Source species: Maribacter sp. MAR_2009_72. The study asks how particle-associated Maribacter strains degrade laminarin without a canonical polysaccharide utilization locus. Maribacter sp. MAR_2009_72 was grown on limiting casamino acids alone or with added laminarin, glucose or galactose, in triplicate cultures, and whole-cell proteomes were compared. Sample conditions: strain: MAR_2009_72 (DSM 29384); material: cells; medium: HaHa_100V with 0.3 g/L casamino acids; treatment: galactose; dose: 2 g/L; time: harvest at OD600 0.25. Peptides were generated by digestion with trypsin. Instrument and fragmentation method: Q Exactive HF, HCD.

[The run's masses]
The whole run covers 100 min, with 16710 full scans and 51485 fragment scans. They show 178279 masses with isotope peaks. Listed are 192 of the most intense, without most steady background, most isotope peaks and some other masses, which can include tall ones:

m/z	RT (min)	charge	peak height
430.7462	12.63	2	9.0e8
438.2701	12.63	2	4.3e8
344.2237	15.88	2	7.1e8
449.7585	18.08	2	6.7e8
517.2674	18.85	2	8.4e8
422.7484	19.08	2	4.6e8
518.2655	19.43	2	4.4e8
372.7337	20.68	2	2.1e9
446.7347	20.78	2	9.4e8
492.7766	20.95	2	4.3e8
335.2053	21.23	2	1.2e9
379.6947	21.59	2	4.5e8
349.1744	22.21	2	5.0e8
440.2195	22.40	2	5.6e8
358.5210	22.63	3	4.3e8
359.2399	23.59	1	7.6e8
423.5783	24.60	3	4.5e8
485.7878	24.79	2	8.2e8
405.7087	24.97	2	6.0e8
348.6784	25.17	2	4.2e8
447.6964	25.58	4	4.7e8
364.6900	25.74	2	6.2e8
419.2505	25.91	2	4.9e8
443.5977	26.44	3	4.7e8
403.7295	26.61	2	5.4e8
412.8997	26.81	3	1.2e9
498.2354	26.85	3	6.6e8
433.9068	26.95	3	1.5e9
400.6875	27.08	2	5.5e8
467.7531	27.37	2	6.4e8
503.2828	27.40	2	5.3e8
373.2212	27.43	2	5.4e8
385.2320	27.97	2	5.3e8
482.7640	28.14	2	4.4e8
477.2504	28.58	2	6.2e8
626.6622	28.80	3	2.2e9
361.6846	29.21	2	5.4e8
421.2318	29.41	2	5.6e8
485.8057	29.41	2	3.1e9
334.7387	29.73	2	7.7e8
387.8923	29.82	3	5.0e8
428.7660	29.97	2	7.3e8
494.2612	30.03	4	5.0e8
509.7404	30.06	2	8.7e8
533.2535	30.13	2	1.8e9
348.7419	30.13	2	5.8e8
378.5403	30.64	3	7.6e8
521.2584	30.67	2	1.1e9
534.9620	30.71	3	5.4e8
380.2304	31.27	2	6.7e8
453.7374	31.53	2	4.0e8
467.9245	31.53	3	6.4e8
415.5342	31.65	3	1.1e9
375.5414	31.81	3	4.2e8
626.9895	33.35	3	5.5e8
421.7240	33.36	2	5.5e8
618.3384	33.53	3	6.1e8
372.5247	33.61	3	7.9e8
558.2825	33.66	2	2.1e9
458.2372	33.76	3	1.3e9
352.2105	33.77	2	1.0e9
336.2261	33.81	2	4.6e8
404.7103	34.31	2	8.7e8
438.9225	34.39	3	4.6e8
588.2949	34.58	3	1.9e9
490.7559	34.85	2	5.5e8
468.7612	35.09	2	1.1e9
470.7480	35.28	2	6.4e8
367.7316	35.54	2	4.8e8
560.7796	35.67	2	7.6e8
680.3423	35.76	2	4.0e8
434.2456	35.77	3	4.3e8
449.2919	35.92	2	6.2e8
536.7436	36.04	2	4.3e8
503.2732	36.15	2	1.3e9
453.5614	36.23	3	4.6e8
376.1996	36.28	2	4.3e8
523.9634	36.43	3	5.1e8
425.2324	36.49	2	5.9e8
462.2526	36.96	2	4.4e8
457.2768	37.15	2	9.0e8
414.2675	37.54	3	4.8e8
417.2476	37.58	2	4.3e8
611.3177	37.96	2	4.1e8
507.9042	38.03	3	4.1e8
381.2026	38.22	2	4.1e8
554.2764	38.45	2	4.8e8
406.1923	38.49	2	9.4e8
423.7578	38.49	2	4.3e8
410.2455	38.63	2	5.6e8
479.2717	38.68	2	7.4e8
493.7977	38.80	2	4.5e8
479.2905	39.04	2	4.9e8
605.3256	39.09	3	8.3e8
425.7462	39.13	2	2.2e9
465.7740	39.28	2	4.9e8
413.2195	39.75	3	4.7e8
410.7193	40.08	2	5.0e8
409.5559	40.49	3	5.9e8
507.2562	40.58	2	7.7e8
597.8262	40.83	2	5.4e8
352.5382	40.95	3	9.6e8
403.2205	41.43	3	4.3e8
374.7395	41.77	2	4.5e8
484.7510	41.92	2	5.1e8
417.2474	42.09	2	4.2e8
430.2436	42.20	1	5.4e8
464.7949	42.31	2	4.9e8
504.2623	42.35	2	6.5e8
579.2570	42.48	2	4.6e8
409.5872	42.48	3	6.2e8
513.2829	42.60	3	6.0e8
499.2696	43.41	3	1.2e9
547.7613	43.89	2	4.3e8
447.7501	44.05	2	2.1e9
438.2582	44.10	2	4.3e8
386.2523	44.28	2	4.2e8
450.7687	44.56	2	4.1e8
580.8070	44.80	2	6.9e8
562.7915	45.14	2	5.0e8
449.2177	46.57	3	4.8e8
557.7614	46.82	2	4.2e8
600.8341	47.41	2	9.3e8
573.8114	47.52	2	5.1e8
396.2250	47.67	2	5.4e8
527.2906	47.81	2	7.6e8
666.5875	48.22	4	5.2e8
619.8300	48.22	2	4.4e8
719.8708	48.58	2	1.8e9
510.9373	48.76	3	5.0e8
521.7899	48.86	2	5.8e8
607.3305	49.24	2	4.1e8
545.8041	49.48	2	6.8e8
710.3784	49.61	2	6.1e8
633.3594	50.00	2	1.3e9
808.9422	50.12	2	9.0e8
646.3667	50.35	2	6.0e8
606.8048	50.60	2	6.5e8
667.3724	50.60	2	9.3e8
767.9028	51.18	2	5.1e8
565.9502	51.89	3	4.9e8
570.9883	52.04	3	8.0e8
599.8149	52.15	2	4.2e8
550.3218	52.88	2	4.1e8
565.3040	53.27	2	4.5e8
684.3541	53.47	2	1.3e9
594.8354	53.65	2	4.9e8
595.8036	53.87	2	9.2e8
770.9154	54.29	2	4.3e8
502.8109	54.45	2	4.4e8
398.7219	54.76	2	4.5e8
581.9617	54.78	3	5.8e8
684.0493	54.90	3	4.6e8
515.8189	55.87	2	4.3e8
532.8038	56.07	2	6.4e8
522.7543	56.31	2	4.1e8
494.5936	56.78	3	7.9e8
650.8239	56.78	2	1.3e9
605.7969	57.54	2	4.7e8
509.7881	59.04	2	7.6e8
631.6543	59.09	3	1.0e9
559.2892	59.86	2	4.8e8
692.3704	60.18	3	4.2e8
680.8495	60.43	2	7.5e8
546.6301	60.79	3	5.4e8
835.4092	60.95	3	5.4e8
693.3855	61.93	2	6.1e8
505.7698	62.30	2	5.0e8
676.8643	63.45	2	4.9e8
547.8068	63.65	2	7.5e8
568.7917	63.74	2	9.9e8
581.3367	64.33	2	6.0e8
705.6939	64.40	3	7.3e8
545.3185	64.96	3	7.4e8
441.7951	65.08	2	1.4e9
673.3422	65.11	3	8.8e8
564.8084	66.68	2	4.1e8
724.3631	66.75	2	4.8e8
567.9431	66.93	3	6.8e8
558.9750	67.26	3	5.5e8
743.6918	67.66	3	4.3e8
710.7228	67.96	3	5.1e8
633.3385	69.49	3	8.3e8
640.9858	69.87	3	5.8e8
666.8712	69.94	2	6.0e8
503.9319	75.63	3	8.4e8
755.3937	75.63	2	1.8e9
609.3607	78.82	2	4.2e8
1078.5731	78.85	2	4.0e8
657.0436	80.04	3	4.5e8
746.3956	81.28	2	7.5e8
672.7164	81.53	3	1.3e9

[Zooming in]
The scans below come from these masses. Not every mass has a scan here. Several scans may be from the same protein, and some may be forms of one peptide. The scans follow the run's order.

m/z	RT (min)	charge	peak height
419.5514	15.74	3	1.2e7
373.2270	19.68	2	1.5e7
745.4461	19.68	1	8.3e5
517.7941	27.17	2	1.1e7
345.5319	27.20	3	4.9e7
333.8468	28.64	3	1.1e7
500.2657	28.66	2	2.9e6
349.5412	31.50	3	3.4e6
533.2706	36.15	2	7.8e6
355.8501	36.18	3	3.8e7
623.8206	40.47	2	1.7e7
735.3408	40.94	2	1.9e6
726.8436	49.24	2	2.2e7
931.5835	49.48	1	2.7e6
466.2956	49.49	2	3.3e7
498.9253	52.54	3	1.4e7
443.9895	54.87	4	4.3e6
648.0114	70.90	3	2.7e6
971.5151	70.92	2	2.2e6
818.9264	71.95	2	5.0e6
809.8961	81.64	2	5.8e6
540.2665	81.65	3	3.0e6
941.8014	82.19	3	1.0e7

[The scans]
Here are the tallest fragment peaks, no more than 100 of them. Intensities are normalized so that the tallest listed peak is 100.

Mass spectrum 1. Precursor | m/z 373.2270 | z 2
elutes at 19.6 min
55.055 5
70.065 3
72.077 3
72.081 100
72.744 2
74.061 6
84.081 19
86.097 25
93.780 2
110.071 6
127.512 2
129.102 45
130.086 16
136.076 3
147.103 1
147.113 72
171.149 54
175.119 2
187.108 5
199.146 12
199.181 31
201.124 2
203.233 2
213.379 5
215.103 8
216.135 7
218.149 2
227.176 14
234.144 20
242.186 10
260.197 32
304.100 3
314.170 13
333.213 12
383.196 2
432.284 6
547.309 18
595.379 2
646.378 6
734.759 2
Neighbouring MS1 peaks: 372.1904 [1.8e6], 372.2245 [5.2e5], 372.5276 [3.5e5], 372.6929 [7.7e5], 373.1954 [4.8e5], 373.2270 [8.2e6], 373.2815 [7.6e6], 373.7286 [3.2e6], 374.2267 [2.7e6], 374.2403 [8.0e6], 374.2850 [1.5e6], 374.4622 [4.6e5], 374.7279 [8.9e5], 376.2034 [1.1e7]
ID: VVDVVSK
How sure: 99%
Other contenders: n/a
Source protein: DNA topoisomerase (ATP-hydrolyzing) (SAMN05192540_2936, A0A1H4RQM6, Maribacter dokdonensis)
Interpreted peaks:
72.081: Imm-V
84.081: Imm-K-17
129.102: y1-18
130.086: y1-17
147.113: y1
171.149: a2
187.108: int. VS
199.146: b2
215.103: int. VD
216.135: y2-18
234.144: y2
314.170: b3
333.213: y3
432.284: y4
547.309: y5
646.378: y6

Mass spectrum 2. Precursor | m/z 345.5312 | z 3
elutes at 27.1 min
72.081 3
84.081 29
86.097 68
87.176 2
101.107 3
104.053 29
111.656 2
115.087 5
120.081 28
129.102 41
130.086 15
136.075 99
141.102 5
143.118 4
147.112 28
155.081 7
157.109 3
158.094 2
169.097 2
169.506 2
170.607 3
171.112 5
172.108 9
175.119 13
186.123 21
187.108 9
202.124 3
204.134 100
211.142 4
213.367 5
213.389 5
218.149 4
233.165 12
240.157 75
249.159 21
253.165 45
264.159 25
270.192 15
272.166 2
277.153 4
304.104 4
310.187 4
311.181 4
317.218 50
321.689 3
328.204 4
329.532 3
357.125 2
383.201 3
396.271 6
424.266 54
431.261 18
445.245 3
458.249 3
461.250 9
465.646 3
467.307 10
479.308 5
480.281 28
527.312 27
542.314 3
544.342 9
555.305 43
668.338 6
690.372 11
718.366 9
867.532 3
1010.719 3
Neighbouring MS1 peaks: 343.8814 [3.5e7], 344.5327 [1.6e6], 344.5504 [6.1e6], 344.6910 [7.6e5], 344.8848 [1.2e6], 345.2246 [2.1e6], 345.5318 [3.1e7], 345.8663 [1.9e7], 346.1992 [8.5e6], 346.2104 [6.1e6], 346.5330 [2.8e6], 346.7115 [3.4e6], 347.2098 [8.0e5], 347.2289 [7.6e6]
ID: LRPGMYIGK
How sure: 99%
Other contenders: n/a
Source protein: DNA topoisomerase (ATP-hydrolyzing) (SAMN05192540_2936, A0A1H4RQM6, Maribacter dokdonensis)
Interpreted peaks:
84.081: Imm-K-17
86.097: Imm-L/I
101.107: Imm-K
104.053: Imm-M
129.102: y1-18
130.086: y1-17
136.075: Imm-Y
143.118: int. IG-28
147.112: y1
155.081: int. PG
171.112: int. IG
175.119: b3-18^2+
186.123: y2-18
187.108: y2-17
204.134: y2
249.159: int. YI-28
253.165: b2-17
270.192: b2
277.153: int. YI
311.181: int. RPG
317.218: y3
383.201: y7^2+
396.271: a4
424.266: b4
461.250: y8^2+
480.281: y4
527.312: a5
555.305: b5
668.338: y6
690.372: a6
718.366: b6

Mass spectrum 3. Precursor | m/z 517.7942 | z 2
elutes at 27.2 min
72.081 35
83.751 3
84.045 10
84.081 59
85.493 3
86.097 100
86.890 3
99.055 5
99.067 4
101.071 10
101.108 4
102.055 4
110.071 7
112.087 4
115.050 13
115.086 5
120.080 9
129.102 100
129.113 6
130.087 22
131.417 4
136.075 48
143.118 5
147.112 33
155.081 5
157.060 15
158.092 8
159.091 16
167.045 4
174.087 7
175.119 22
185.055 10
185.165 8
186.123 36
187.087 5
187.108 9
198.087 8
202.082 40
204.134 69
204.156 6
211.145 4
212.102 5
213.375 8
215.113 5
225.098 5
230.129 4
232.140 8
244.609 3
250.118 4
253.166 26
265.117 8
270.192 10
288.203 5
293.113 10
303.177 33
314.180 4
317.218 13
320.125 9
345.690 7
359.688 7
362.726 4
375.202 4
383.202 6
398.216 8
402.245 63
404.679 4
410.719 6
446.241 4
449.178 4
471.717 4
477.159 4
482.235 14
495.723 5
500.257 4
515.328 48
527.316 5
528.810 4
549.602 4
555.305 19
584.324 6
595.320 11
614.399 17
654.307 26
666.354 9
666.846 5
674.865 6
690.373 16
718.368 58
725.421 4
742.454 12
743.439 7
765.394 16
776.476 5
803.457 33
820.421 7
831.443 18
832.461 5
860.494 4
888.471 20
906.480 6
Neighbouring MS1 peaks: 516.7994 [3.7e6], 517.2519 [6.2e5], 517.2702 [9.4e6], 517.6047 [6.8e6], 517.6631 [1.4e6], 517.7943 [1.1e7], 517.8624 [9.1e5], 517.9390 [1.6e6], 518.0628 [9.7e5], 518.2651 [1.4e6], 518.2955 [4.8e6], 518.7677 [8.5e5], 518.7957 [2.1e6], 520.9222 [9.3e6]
The same neutral mass as scan 2, at another charge and at about the same time. Recurring here: scan 2's b2, b5, b6, y1, y2, y3 and y7^2+.
ID: LRPGMYIGK
How sure: 99%
Other contenders: n/a
Source protein: DNA topoisomerase (ATP-hydrolyzing) (SAMN05192540_2936, A0A1H4RQM6, Maribacter dokdonensis)
Interpreted peaks:
84.081: Imm-K-17
86.097: Imm-L/I
101.108: Imm-K
112.087: Imm-R-17
129.102: y1-18
129.113: Imm-R
130.087: y1-17
136.075: Imm-Y
147.112: y1
186.123: y2-18
187.108: y2-17
204.134: y2
253.166: b2-17
270.192: b2
317.218: y3
359.688: b6^2+
383.202: y7^2+
555.305: b5
690.373: a6
718.368: b6
765.394: y7
888.471: b8
Looks chimeric with: SNYEEGKQVIVAGR, charge 3, m/z 517.27; its peaks: y1 175.119, b2 202.082, y2 232.140, y3 303.177, y4 402.245, y5 515.328, y6 614.399, y7 742.454

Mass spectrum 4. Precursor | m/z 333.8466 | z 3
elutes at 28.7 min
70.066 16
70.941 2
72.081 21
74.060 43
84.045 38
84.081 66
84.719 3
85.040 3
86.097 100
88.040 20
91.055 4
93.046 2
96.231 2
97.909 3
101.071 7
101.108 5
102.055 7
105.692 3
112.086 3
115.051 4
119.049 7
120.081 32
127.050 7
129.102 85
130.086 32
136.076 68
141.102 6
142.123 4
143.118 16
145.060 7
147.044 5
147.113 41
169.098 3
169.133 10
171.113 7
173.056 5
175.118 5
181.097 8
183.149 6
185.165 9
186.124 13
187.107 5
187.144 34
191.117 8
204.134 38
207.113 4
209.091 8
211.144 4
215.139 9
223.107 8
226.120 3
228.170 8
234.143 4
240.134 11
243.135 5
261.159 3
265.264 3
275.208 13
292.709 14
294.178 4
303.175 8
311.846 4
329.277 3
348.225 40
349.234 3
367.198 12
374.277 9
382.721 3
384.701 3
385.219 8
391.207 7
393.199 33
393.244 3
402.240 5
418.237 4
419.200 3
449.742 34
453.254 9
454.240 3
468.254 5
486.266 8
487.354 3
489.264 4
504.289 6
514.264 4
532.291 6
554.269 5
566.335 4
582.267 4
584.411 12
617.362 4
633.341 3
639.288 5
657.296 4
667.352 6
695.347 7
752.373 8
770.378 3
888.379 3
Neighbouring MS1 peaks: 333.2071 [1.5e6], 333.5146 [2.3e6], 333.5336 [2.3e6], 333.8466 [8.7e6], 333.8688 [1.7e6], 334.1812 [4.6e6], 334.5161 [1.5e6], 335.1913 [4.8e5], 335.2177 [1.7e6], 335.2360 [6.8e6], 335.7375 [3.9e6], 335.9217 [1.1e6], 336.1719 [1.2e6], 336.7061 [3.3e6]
ID: TIRDFYGK
How sure: 99%
Other contenders: n/a
Source protein: DNA topoisomerase (ATP-hydrolyzing) (SAMN05192540_2936, A0A1H4RQM6, Maribacter dokdonensis)
Interpreted peaks:
74.060: y1^2+
84.081: Imm-K-17
86.097: Imm-L/I
88.040: Imm-D
101.108: Imm-K
112.086: Imm-R-17
120.081: Imm-F
129.102: y1-18
130.086: y1-17
136.076: Imm-Y
147.113: y1
186.124: b3^2+
187.107: y2-17
187.144: a2
204.134: y2
215.139: b2
367.198: y3
385.219: int. IRD
393.199: y6^2+
419.200: int. RDF
449.742: y7^2+
468.254: b4-18
486.266: b4
514.264: y4
532.291: int. IRDF
582.267: int. RDFY
633.341: b5

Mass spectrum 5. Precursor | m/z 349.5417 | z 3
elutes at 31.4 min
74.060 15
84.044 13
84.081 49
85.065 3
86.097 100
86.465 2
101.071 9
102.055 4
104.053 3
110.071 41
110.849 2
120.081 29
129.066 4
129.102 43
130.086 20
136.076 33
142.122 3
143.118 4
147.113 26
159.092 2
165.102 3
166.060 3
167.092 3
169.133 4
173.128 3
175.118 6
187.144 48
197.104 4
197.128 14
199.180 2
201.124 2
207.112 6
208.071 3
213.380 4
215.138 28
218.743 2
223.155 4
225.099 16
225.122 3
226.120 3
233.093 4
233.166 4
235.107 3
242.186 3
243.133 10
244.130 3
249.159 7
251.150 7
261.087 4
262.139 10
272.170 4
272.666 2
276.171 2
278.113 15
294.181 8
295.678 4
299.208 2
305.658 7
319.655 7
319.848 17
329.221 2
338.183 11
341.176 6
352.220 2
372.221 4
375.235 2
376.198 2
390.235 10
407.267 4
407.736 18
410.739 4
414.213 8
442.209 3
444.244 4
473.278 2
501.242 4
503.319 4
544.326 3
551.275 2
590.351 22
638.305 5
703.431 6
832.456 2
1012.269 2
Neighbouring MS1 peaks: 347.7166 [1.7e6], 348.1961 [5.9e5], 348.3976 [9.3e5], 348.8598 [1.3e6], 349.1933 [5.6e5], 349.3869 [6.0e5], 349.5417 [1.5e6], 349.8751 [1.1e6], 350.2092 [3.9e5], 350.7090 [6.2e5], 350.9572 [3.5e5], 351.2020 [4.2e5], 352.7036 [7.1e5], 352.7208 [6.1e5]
ID: TIEISIKDK
How sure: 99%
Other contenders: n/a
Source protein: DNA topoisomerase (ATP-hydrolyzing) (SAMN05192540_2936, A0A1H4RQM6, Maribacter dokdonensis)
Interpreted peaks:
74.060: y1^2+
84.044: Imm-E-18
84.081: Imm-K-17
86.097: Imm-L/I
102.055: Imm-E
129.102: y1-18
130.086: y1-17
147.113: y1
173.128: int. IS-28
187.144: a2
197.128: b2-18
201.124: int. IS
215.138: b2
225.122: int. IE-18
242.186: int. IK
243.133: int. IE
244.130: y2-18
262.139: y2
295.678: y5^2+
352.220: y6^2+
372.221: y3-18
390.235: y3
407.736: y7-18^2+
444.244: int. SIKD
473.278: y8^2+
503.319: y4
590.351: y5
703.431: y6
Looks chimeric with: SHLYHLFK, charge 3, m/z 348.86; its peaks: b2 225.099, y2 294.181, b3 338.183, y3 407.267, b4 501.242, y4 544.326, b5 638.305

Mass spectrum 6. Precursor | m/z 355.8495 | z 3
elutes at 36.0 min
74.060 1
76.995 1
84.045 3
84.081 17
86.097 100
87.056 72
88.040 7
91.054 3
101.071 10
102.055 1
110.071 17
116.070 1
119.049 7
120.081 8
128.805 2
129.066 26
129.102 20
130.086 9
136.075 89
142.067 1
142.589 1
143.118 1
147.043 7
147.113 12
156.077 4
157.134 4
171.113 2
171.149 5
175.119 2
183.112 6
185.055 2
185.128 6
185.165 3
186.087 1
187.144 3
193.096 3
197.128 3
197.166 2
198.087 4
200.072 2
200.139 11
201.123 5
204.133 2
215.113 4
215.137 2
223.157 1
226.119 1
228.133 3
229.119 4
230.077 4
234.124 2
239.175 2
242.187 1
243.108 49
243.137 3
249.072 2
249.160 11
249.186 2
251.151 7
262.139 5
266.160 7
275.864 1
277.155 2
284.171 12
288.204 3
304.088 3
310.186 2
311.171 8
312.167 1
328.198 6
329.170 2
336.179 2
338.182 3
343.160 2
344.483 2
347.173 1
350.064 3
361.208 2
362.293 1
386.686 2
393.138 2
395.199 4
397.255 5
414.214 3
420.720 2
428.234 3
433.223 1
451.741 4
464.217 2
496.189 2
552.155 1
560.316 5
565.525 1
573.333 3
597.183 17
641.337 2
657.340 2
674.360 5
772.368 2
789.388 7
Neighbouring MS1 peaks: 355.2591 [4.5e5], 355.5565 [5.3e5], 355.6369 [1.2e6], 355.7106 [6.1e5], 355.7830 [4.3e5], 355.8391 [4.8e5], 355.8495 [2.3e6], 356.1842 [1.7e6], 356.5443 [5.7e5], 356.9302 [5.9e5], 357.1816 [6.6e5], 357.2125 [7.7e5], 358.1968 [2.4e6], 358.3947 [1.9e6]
ID: YLDNYLHK
How sure: 99%
Other contenders: n/a
Source protein: DNA topoisomerase (ATP-hydrolyzing) (SAMN05192540_2936, A0A1H4RQM6, Maribacter dokdonensis)
Interpreted peaks:
74.060: y1^2+
84.081: Imm-K-17
86.097: Imm-L/I
87.056: Imm-N
88.040: Imm-D
110.071: Imm-H
129.102: y1-18
130.086: y1-17
136.075: Imm-Y
142.589: y2^2+
147.113: y1
201.123: int. LD-28
229.119: int. LD
230.077: int. DN
249.160: a2
251.151: int. LH
266.160: y2-18
277.155: b2
284.171: y2
329.170: y5-17^2+
343.160: int. LDN
386.686: y6-17^2+
393.138: int. DNY
395.199: y6^2+
397.255: y3
414.214: int. YLH
451.741: y7^2+
560.316: y4
657.340: y5-17
674.360: y5
772.368: y6-17
789.388: y6

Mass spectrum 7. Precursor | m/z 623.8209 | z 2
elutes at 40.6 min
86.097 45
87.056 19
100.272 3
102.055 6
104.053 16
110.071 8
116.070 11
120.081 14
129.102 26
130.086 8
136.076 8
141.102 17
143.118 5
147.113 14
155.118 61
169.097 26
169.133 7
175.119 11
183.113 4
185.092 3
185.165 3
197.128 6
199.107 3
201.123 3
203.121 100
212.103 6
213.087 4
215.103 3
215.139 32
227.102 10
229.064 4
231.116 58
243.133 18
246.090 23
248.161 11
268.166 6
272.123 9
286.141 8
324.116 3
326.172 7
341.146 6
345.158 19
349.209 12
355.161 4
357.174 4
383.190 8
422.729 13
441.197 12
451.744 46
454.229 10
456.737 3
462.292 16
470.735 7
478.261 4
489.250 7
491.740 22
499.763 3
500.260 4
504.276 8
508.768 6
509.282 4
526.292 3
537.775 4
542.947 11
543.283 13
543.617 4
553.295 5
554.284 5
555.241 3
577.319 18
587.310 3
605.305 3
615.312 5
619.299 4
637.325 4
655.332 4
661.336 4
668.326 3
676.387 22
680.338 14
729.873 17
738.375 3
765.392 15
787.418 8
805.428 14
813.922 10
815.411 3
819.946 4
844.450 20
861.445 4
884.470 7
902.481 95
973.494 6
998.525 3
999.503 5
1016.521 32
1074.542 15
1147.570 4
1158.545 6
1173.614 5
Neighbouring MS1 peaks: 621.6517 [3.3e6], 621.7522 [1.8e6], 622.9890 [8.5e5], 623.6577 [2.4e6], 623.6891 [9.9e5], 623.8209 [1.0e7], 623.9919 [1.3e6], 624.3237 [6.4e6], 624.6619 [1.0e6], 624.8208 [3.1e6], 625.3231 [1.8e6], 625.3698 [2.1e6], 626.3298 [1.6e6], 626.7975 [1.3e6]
ID: VMNPEVDLTTK
How sure: 99%
Other contenders: n/a
Interpreted peaks:
86.097: Imm-L/I
87.056: Imm-N
102.055: Imm-E
104.053: Imm-M
129.102: y1-18
130.086: y1-17
147.113: y1
197.128: int. LT-18
199.107: int. PE-28
203.121: a2
212.103: int. NP
215.103: int. VD
215.139: int. LT
227.102: int. PE
231.116: b2
246.090: int. MN
248.161: y2
326.172: int. PEV
341.146: int. NPE
345.158: b3
349.209: y3
441.197: int. PEVD
451.744: y8^2+
462.292: y4
499.763: y9-18^2+
500.260: y9-17^2+
508.768: y9^2+
554.284: int. PEVDL
577.319: y5
615.312: precursor-17^2+
655.332: int. PEVDLT
676.387: y6
787.418: y7-18
805.428: y7
884.470: y8-18
902.481: y8
998.525: y9-18
999.503: y9-17
1016.521: y9
1147.570: y10

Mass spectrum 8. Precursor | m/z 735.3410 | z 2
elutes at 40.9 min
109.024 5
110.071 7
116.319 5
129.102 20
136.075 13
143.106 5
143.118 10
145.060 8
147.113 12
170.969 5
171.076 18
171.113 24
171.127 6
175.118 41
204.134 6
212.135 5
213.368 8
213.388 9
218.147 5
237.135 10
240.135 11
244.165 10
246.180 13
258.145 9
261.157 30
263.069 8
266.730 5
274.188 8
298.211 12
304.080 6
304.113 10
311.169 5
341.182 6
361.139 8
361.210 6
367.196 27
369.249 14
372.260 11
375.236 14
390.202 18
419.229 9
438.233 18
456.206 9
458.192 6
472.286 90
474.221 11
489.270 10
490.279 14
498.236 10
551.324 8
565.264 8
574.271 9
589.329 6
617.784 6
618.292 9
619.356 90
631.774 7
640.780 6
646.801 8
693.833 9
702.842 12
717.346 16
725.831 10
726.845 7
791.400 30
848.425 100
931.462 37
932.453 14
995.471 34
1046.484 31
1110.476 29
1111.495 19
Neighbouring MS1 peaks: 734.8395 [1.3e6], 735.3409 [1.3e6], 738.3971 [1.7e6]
ID: LGSTDM[+15.9949]GGDFPTVR via the M+1 peak
How sure: 99%
Other contenders: n/a
Source protein: DNA topoisomerase (ATP-hydrolyzing) (SAMN05192540_2936, A0A1H4RQM6, Maribacter dokdonensis)
Interpreted peaks:
143.118: a2
145.060: int. GS
171.113: b2
175.118: y1
240.135: b3-18
258.145: b3
263.069: int. DM[+15.9949]
274.188: y2
304.113: int. STD
341.182: b4-18
375.236: y3
456.206: b5-18
472.286: y4
474.221: b5
498.236: y9^2+
619.356: y5
640.780: y12-18^2+
702.842: precursor-64^2+
717.346: y6-17
725.831: precursor-18^2+
791.400: y7
848.425: y8
931.462: y9-64
995.471: y9
1046.484: y10-64
1110.476: y10

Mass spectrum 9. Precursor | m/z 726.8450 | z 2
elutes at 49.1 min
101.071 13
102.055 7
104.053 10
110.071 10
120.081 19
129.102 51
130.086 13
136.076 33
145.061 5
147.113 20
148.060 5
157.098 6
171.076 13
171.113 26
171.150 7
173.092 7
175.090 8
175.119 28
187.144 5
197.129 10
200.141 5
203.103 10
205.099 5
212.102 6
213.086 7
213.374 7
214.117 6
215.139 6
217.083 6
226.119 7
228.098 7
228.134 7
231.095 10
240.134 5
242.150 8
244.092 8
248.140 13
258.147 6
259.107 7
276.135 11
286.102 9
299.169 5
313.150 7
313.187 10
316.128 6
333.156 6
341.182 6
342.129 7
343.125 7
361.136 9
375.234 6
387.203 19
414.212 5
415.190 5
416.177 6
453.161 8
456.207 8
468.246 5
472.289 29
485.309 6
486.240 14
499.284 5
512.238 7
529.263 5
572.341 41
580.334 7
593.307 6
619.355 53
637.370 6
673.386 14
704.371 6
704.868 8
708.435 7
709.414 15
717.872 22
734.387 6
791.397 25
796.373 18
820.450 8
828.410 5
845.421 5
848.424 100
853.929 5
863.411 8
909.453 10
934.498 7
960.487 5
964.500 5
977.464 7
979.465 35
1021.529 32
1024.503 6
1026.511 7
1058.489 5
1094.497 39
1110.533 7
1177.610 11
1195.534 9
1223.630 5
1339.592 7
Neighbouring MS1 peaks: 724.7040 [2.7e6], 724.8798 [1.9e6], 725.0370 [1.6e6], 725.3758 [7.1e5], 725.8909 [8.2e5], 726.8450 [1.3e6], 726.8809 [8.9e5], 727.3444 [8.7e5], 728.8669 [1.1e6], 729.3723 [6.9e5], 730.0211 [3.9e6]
ID: LGSTDMGGDFPTVR
How sure: 99%
Other contenders: n/a
Source protein: DNA topoisomerase (ATP-hydrolyzing) (SAMN05192540_2936, A0A1H4RQM6, Maribacter dokdonensis)
Interpreted peaks:
104.053: Imm-M
120.081: Imm-F
171.113: b2
175.119: y1
240.134: b3-18
258.147: b3
341.182: b4-18
361.136: int. GSTD
375.234: y3
387.203: y7-18^2+
456.207: b5-18
472.289: y4
619.355: y5
734.387: y6
791.397: y7
848.424: y8
979.465: y9
1094.497: y10
1195.534: y11
1339.592: y13
Looks chimeric with: QFGVSNFTPSQIK, charge 2, m/z 726.88; its peaks: y1 147.113, b2 276.135, b3 333.156, y5 572.341, y6 673.386, y7 820.450, y8 934.498, y9 1021.529

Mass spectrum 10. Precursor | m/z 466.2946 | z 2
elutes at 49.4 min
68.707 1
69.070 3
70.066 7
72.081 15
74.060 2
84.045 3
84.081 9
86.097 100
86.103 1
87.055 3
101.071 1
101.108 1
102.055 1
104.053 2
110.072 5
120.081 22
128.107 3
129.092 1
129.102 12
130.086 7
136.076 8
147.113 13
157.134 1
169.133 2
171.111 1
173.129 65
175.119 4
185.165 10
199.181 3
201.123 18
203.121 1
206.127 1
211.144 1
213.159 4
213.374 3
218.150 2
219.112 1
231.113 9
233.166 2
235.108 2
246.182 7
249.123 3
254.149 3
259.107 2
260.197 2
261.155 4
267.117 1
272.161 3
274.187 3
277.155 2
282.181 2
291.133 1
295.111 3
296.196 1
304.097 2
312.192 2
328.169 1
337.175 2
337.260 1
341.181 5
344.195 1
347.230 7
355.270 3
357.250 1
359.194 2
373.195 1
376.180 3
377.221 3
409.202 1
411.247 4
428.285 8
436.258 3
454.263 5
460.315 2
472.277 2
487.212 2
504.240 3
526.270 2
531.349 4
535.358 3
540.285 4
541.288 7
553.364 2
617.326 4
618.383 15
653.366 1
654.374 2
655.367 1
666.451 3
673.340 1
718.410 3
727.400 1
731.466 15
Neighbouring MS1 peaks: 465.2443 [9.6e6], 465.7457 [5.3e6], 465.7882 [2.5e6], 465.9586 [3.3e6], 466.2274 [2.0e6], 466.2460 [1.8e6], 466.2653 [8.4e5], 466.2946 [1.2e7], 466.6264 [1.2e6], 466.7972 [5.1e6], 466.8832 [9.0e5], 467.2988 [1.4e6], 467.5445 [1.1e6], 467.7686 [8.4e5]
ID: SIISAISIK
How sure: 99%
Other contenders: n/a
Source protein: DNA topoisomerase (ATP-hydrolyzing) (SAMN05192540_2936, A0A1H4RQM6, Maribacter dokdonensis)
Interpreted peaks:
84.081: Imm-K-17
86.097: Imm-L/I
101.108: Imm-K
129.102: y1-18
130.086: y1-17
147.113: y1
173.129: a2
201.123: b2
254.149: int. ISA-18
260.197: y2
272.161: int. ISA
296.196: b3-18
347.230: y3
359.194: int. SAIS
454.263: b5-18
460.315: y4
472.277: b5
531.349: y5
618.383: y6
731.466: y7

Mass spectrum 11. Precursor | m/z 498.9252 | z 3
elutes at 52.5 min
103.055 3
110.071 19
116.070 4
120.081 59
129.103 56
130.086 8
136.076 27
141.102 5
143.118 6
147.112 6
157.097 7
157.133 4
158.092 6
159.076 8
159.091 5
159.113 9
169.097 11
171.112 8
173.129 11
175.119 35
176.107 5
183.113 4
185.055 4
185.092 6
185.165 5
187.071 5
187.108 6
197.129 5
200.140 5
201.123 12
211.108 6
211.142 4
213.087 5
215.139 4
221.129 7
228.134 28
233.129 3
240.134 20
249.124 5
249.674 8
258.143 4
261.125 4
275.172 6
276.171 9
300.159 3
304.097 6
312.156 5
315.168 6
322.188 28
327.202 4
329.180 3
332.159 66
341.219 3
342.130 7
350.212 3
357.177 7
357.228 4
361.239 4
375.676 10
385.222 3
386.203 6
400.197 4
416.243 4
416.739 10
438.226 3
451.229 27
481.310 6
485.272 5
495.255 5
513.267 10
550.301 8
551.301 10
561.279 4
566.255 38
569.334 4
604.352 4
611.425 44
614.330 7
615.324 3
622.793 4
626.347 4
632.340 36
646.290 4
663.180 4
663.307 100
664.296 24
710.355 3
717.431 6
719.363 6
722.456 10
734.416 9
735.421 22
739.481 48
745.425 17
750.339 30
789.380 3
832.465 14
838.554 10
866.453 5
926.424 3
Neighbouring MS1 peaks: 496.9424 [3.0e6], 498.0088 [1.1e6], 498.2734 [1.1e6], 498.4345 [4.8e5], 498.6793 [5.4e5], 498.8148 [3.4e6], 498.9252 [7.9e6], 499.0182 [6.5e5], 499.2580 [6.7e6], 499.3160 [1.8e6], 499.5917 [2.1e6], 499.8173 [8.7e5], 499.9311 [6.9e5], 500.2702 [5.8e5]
ID: FKGLGEISPDEFR
How sure: 98%
Other contenders: n/a
Source protein: DNA topoisomerase (ATP-hydrolyzing) (SAMN05192540_2936, A0A1H4RQM6, Maribacter dokdonensis)
Interpreted peaks:
120.081: Imm-F
143.118: int. GL-28
157.097: int. SP-28
158.092: y1-17
171.112: int. GL
173.129: int. IS-28
175.119: y1
183.113: int. IS-18
185.092: int. SP
187.071: int. GE
201.123: int. IS
213.087: int. PD
228.134: int. GLG
276.171: b2
322.188: y2
332.159: y5^2+
342.130: int. PDE
357.177: int. GLGE
375.676: y6^2+
416.739: b8^2+
451.229: y3
566.255: y4
614.330: b6-18
615.324: b6-17
632.340: b6
646.290: y5-17
663.307: y5
717.431: a7
745.425: b7
750.339: y6
832.465: b8
Looks chimeric with: ASVQLPLLR, charge 2, m/z 498.81; its peaks: b2 159.076, b3 258.143, b4 386.203, y5 611.425, y6 739.481, y7 838.554

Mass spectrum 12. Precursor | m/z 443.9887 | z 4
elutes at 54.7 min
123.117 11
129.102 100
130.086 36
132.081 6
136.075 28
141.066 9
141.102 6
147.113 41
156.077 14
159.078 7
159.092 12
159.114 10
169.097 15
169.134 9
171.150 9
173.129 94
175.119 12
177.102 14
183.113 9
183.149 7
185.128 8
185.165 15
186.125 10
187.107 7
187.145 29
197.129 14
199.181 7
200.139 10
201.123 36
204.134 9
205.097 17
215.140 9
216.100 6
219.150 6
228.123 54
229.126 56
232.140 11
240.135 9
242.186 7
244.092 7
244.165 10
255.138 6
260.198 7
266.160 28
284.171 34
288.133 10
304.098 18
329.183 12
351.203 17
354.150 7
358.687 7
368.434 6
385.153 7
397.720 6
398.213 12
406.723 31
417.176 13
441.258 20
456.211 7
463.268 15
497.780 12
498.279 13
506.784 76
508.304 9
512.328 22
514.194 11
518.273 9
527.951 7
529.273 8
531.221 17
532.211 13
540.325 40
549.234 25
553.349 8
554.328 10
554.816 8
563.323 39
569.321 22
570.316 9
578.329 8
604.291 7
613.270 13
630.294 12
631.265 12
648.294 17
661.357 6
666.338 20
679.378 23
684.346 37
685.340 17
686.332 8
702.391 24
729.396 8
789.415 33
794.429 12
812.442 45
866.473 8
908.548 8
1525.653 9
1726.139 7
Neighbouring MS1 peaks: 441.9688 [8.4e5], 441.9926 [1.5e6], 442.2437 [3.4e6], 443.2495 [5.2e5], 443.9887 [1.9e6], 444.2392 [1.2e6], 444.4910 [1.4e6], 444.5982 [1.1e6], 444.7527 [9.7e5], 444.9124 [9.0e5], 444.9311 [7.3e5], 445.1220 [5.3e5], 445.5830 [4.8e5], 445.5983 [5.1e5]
ID: FGTENVISIKDWVHK
How sure: 99%
Other contenders: n/a
Interpreted peaks:
129.102: y1-18
130.086: y1-17
147.113: y1
159.092: Imm-W
177.102: a2
205.097: b2
266.160: y2-18
284.171: y2
288.133: b3-18
397.720: y6-18^2+
398.213: y6-17^2+
406.723: y6^2+
417.176: b4-18
463.268: y7^2+
497.780: y8-18^2+
498.279: y8-18^2+ M+1
506.784: y8^2+
529.273: int. KDWV
531.221: b5-18
532.211: b5-17
549.234: b5
554.328: y9-18^2+
554.816: y9-17^2+
563.323: y9^2+
569.321: y4
630.294: b6-18
631.265: b6-17
648.294: b6
661.357: y11-17^2+
666.338: y5-18
684.346: y5
794.429: y6-18
812.442: y6
Looks chimeric with: GRLNVLTNIFGK, charge 3, m/z 444.60; its peaks: y2 204.134, y3 351.203, b4 441.258, b5 540.325, y5 578.329, y6 679.378

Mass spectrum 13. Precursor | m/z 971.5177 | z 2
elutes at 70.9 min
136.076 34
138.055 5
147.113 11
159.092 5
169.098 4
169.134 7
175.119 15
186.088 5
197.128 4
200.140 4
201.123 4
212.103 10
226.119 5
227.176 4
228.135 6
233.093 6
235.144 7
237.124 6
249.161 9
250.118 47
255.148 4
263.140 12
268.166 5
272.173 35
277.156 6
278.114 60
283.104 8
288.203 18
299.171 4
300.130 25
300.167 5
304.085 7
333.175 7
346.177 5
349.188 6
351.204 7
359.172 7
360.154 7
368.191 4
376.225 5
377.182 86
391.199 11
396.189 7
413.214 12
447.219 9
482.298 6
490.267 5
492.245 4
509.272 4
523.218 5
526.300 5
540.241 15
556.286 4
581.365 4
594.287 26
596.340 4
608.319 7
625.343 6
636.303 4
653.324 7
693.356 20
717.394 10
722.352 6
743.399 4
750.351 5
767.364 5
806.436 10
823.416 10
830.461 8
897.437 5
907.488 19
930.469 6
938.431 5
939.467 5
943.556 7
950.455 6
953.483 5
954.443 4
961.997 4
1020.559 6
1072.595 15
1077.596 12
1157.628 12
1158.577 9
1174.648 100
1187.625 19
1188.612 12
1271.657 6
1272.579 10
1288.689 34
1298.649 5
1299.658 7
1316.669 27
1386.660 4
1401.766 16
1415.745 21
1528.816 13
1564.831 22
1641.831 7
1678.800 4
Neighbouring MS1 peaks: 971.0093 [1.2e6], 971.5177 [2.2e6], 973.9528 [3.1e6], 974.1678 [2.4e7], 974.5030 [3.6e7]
ID: NYVYLNPGLTIVFNGEK via the M+1 peak
How sure: 99%
Other contenders: n/a
Source protein: a variant or close relative of DNA topoisomerase (ATP-hydrolyzing) (SAMN05192540_2936, A0A1H4RQM6, Maribacter dokdonensis)
Interpreted peaks:
136.076: Imm-Y
147.113: y1
200.140: int. LN-28
212.103: int. NP
228.135: int. LN
235.144: int. YV-28
249.161: int. YL-28
250.118: a2
263.140: int. YV
268.166: int. PGL
277.156: int. YL
278.114: b2
333.175: y3
349.188: a3
359.172: b3-18
360.154: b3-17
376.225: int. VYL
377.182: b3
391.199: int. YLN
447.219: y4
482.298: int. PGLTI
490.267: int. VYLN
523.218: b4-17
540.241: b4
581.365: int. PGLTIV
594.287: y5
636.303: b5-17
653.324: b5
693.356: y6
750.351: b6-17
767.364: b6
806.436: y7
907.488: y8
961.997: precursor-18^2+
1020.559: y9
1077.596: y10
1157.628: y11-17
1174.648: y11
1271.657: y12-17
1288.689: y12
1401.766: y13
1564.831: y14

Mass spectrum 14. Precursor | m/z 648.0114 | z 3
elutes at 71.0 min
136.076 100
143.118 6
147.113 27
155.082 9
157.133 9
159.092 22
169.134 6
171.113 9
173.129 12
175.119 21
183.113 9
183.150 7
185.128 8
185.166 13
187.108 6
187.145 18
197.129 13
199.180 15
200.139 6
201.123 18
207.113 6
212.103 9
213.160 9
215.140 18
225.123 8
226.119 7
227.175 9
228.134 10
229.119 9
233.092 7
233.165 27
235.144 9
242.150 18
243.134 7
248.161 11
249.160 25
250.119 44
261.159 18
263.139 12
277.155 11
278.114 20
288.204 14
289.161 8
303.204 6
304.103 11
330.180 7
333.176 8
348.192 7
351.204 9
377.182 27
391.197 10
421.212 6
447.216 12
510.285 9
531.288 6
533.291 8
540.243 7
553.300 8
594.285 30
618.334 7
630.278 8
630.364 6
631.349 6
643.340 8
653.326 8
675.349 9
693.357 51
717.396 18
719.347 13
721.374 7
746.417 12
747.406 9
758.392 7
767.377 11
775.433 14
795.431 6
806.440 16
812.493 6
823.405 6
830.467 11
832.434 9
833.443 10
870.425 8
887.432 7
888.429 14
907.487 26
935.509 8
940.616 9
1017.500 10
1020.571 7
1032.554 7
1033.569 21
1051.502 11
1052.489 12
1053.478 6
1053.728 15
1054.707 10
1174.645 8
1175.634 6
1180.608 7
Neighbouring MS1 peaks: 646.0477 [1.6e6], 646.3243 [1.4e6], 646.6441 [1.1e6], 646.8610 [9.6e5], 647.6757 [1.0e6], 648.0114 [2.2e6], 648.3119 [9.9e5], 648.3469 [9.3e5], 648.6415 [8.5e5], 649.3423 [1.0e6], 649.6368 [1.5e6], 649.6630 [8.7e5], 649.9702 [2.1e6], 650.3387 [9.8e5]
ID: NYVYLNPGLTIVFNGEK via the M+1 peak
How sure: 99%
Other contenders: n/a
Source protein: a variant or close relative of DNA topoisomerase (ATP-hydrolyzing) (SAMN05192540_2936, A0A1H4RQM6, Maribacter dokdonensis)
Interpreted peaks:
136.076: Imm-Y
147.113: y1
250.119: a2
278.114: b2
333.176: y3
377.182: b3
391.197: int. YLN
447.216: y4
540.243: b4
594.285: y5
653.326: b5
675.349: y6-18
693.357: y6
767.377: b6
806.440: y7
907.487: y8
1017.500: b9-17
1020.571: y9
1174.645: y11

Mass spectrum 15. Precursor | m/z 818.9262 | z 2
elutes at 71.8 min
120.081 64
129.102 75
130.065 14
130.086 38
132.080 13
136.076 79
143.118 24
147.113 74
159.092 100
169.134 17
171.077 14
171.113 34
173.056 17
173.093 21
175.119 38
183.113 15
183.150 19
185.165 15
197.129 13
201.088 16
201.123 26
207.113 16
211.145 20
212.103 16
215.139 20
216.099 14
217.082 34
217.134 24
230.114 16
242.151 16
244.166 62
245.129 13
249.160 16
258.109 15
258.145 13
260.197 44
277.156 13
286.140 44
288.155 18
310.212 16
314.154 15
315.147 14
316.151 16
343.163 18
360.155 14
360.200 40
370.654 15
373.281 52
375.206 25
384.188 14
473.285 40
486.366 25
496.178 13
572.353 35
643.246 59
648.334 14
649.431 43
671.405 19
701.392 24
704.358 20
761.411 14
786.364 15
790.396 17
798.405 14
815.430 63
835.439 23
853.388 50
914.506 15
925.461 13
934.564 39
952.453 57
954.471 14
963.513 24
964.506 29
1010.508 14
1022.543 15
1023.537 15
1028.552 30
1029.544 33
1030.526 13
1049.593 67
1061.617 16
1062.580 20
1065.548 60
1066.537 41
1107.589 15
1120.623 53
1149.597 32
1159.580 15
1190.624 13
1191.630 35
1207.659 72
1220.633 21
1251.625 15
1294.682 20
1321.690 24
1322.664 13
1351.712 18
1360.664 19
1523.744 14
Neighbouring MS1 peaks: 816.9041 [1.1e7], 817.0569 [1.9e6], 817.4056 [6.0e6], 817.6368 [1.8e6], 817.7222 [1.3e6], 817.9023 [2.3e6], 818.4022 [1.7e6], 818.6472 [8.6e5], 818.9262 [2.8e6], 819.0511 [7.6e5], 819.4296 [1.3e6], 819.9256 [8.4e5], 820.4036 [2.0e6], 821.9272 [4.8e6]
ID: LGDGSSADDGIYILLK
How sure: 99%
Other contenders: n/a
Source protein: DNA topoisomerase (ATP-hydrolyzing) (SAMN05192540_2936, A0A1H4RQM6, Maribacter dokdonensis)
Interpreted peaks:
129.102: y1-18
130.086: y1-17
136.076: Imm-Y
143.118: a2
147.113: y1
171.113: b2
258.145: a3
260.197: y2
286.140: b3
343.163: b4
373.281: y3
486.366: y4
649.431: y5
934.564: y8
1049.593: y9
1120.623: y10
1190.624: y11-17
1207.659: y11
1294.682: y12
1351.712: y13

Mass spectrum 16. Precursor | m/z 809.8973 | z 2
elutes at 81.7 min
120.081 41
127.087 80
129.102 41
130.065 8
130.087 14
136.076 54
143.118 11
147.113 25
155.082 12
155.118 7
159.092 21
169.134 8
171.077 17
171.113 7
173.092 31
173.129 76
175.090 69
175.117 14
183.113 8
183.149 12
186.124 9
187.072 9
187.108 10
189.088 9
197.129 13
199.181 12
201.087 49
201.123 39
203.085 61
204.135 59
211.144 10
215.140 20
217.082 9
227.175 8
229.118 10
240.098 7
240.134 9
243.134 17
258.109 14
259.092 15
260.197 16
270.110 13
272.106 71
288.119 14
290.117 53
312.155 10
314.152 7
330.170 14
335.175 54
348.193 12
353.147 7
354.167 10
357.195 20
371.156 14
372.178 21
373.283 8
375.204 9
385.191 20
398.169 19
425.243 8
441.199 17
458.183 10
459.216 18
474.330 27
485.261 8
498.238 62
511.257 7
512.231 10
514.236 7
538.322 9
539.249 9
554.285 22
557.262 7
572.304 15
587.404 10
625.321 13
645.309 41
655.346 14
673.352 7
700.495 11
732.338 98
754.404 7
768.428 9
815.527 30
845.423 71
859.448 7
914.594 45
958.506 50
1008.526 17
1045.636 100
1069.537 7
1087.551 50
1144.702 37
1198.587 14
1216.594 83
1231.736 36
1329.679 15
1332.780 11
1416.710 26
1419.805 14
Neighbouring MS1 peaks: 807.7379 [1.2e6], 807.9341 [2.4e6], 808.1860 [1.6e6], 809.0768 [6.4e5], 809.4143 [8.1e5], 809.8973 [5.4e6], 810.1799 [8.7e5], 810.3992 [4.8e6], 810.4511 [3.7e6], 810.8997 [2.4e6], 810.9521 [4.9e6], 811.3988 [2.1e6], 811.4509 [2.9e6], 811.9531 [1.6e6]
ID: AMSIEELLSFYMGK
How sure: 99%
Other contenders: n/a
Source protein: DNA topoisomerase (ATP-hydrolyzing) (SAMN05192540_2936, A0A1H4RQM6, Maribacter dokdonensis)
Interpreted peaks:
120.081: Imm-F
129.102: y1-18
130.087: y1-17
136.076: Imm-Y
147.113: y1
173.129: int. SI-28
175.090: a2
183.113: int. SI-18
186.124: y2-18
187.108: y2-17
199.181: int. LL-28
201.123: int. SI
203.085: b2
204.135: y2
215.140: int. IE-28
227.175: int. LL
243.134: int. IE
259.092: int. EE
272.106: b3-18
290.117: b3
335.175: y3
348.193: int. LSF
354.167: int. IEE-18
372.178: int. IEE
385.191: b4-18
398.169: int. SFY
485.261: int. IEEL
498.238: y4
511.257: int. LSFY
514.236: b5-18
645.309: y5
732.338: y6
845.423: y7
958.506: y8
1069.537: y9-18
1087.551: y9
1198.587: y10-18
1216.594: y10
1329.679: y11
1416.710: y12
Looks chimeric with: AESTSVMVDIITILK, charge 2, m/z 810.45; its peaks: b2 201.087, y2 260.197, b3 288.119, y3 373.283, y4 474.330, y6 700.495, y7 815.527, y8 914.594, y9 1045.636, y10 1144.702, y11 1231.736, y12 1332.780, y13 1419.805

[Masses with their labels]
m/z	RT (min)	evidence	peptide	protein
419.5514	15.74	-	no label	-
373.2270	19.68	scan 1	VVDVVSK	DNA topoisomerase (ATP-hydrolyzing) (A0A1H4RQM6)
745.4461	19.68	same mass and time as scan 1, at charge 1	VVDVVSK	DNA topoisomerase (ATP-hydrolyzing) (A0A1H4RQM6)
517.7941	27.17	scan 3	LRPGMYIGK	DNA topoisomerase (ATP-hydrolyzing) (A0A1H4RQM6)
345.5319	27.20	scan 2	LRPGMYIGK	DNA topoisomerase (ATP-hydrolyzing) (A0A1H4RQM6)
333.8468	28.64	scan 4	TIRDFYGK	DNA topoisomerase (ATP-hydrolyzing) (A0A1H4RQM6)
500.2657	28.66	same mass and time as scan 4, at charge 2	TIRDFYGK	DNA topoisomerase (ATP-hydrolyzing) (A0A1H4RQM6)
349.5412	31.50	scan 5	TIEISIKDK	DNA topoisomerase (ATP-hydrolyzing) (A0A1H4RQM6)
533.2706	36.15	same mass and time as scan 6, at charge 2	YLDNYLHK	DNA topoisomerase (ATP-hydrolyzing) (A0A1H4RQM6)
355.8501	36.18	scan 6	YLDNYLHK	DNA topoisomerase (ATP-hydrolyzing) (A0A1H4RQM6)
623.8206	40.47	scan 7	VMNPEVDLTTK	-
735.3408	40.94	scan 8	LGSTDM[+15.9949]GGDFPTVR via the M+1 peak	DNA topoisomerase (ATP-hydrolyzing) (A0A1H4RQM6)
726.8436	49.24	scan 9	LGSTDMGGDFPTVR	DNA topoisomerase (ATP-hydrolyzing) (A0A1H4RQM6)
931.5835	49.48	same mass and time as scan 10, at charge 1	SIISAISIK	DNA topoisomerase (ATP-hydrolyzing) (A0A1H4RQM6)
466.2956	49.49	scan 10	SIISAISIK	DNA topoisomerase (ATP-hydrolyzing) (A0A1H4RQM6)
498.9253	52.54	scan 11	FKGLGEISPDEFR	DNA topoisomerase (ATP-hydrolyzing) (A0A1H4RQM6)
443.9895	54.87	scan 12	FGTENVISIKDWVHK	-
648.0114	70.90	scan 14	NYVYLNPGLTIVFNGEK via the M+1 peak	a variant or close relative of DNA topoisomerase (ATP-hydrolyzing) (A0A1H4RQM6)
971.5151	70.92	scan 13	NYVYLNPGLTIVFNGEK via the M+1 peak	a variant or close relative of DNA topoisomerase (ATP-hydrolyzing) (A0A1H4RQM6)
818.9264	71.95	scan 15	LGDGSSADDGIYILLK	DNA topoisomerase (ATP-hydrolyzing) (A0A1H4RQM6)
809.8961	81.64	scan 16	AMSIEELLSFYMGK	DNA topoisomerase (ATP-hydrolyzing) (A0A1H4RQM6)
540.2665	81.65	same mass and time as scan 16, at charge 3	AMSIEELLSFYMGK	DNA topoisomerase (ATP-hydrolyzing) (A0A1H4RQM6)
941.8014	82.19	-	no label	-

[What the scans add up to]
- Scans 1, 2, 3, 4, 5, 6, 8, 9, 10, 11, 13, 14, 15 and 16: 11 peptides of DNA topoisomerase (ATP-hydrolyzing) (SAMN05192540_2936, A0A1H4RQM6, Maribacter dokdonensis) or of its close relatives.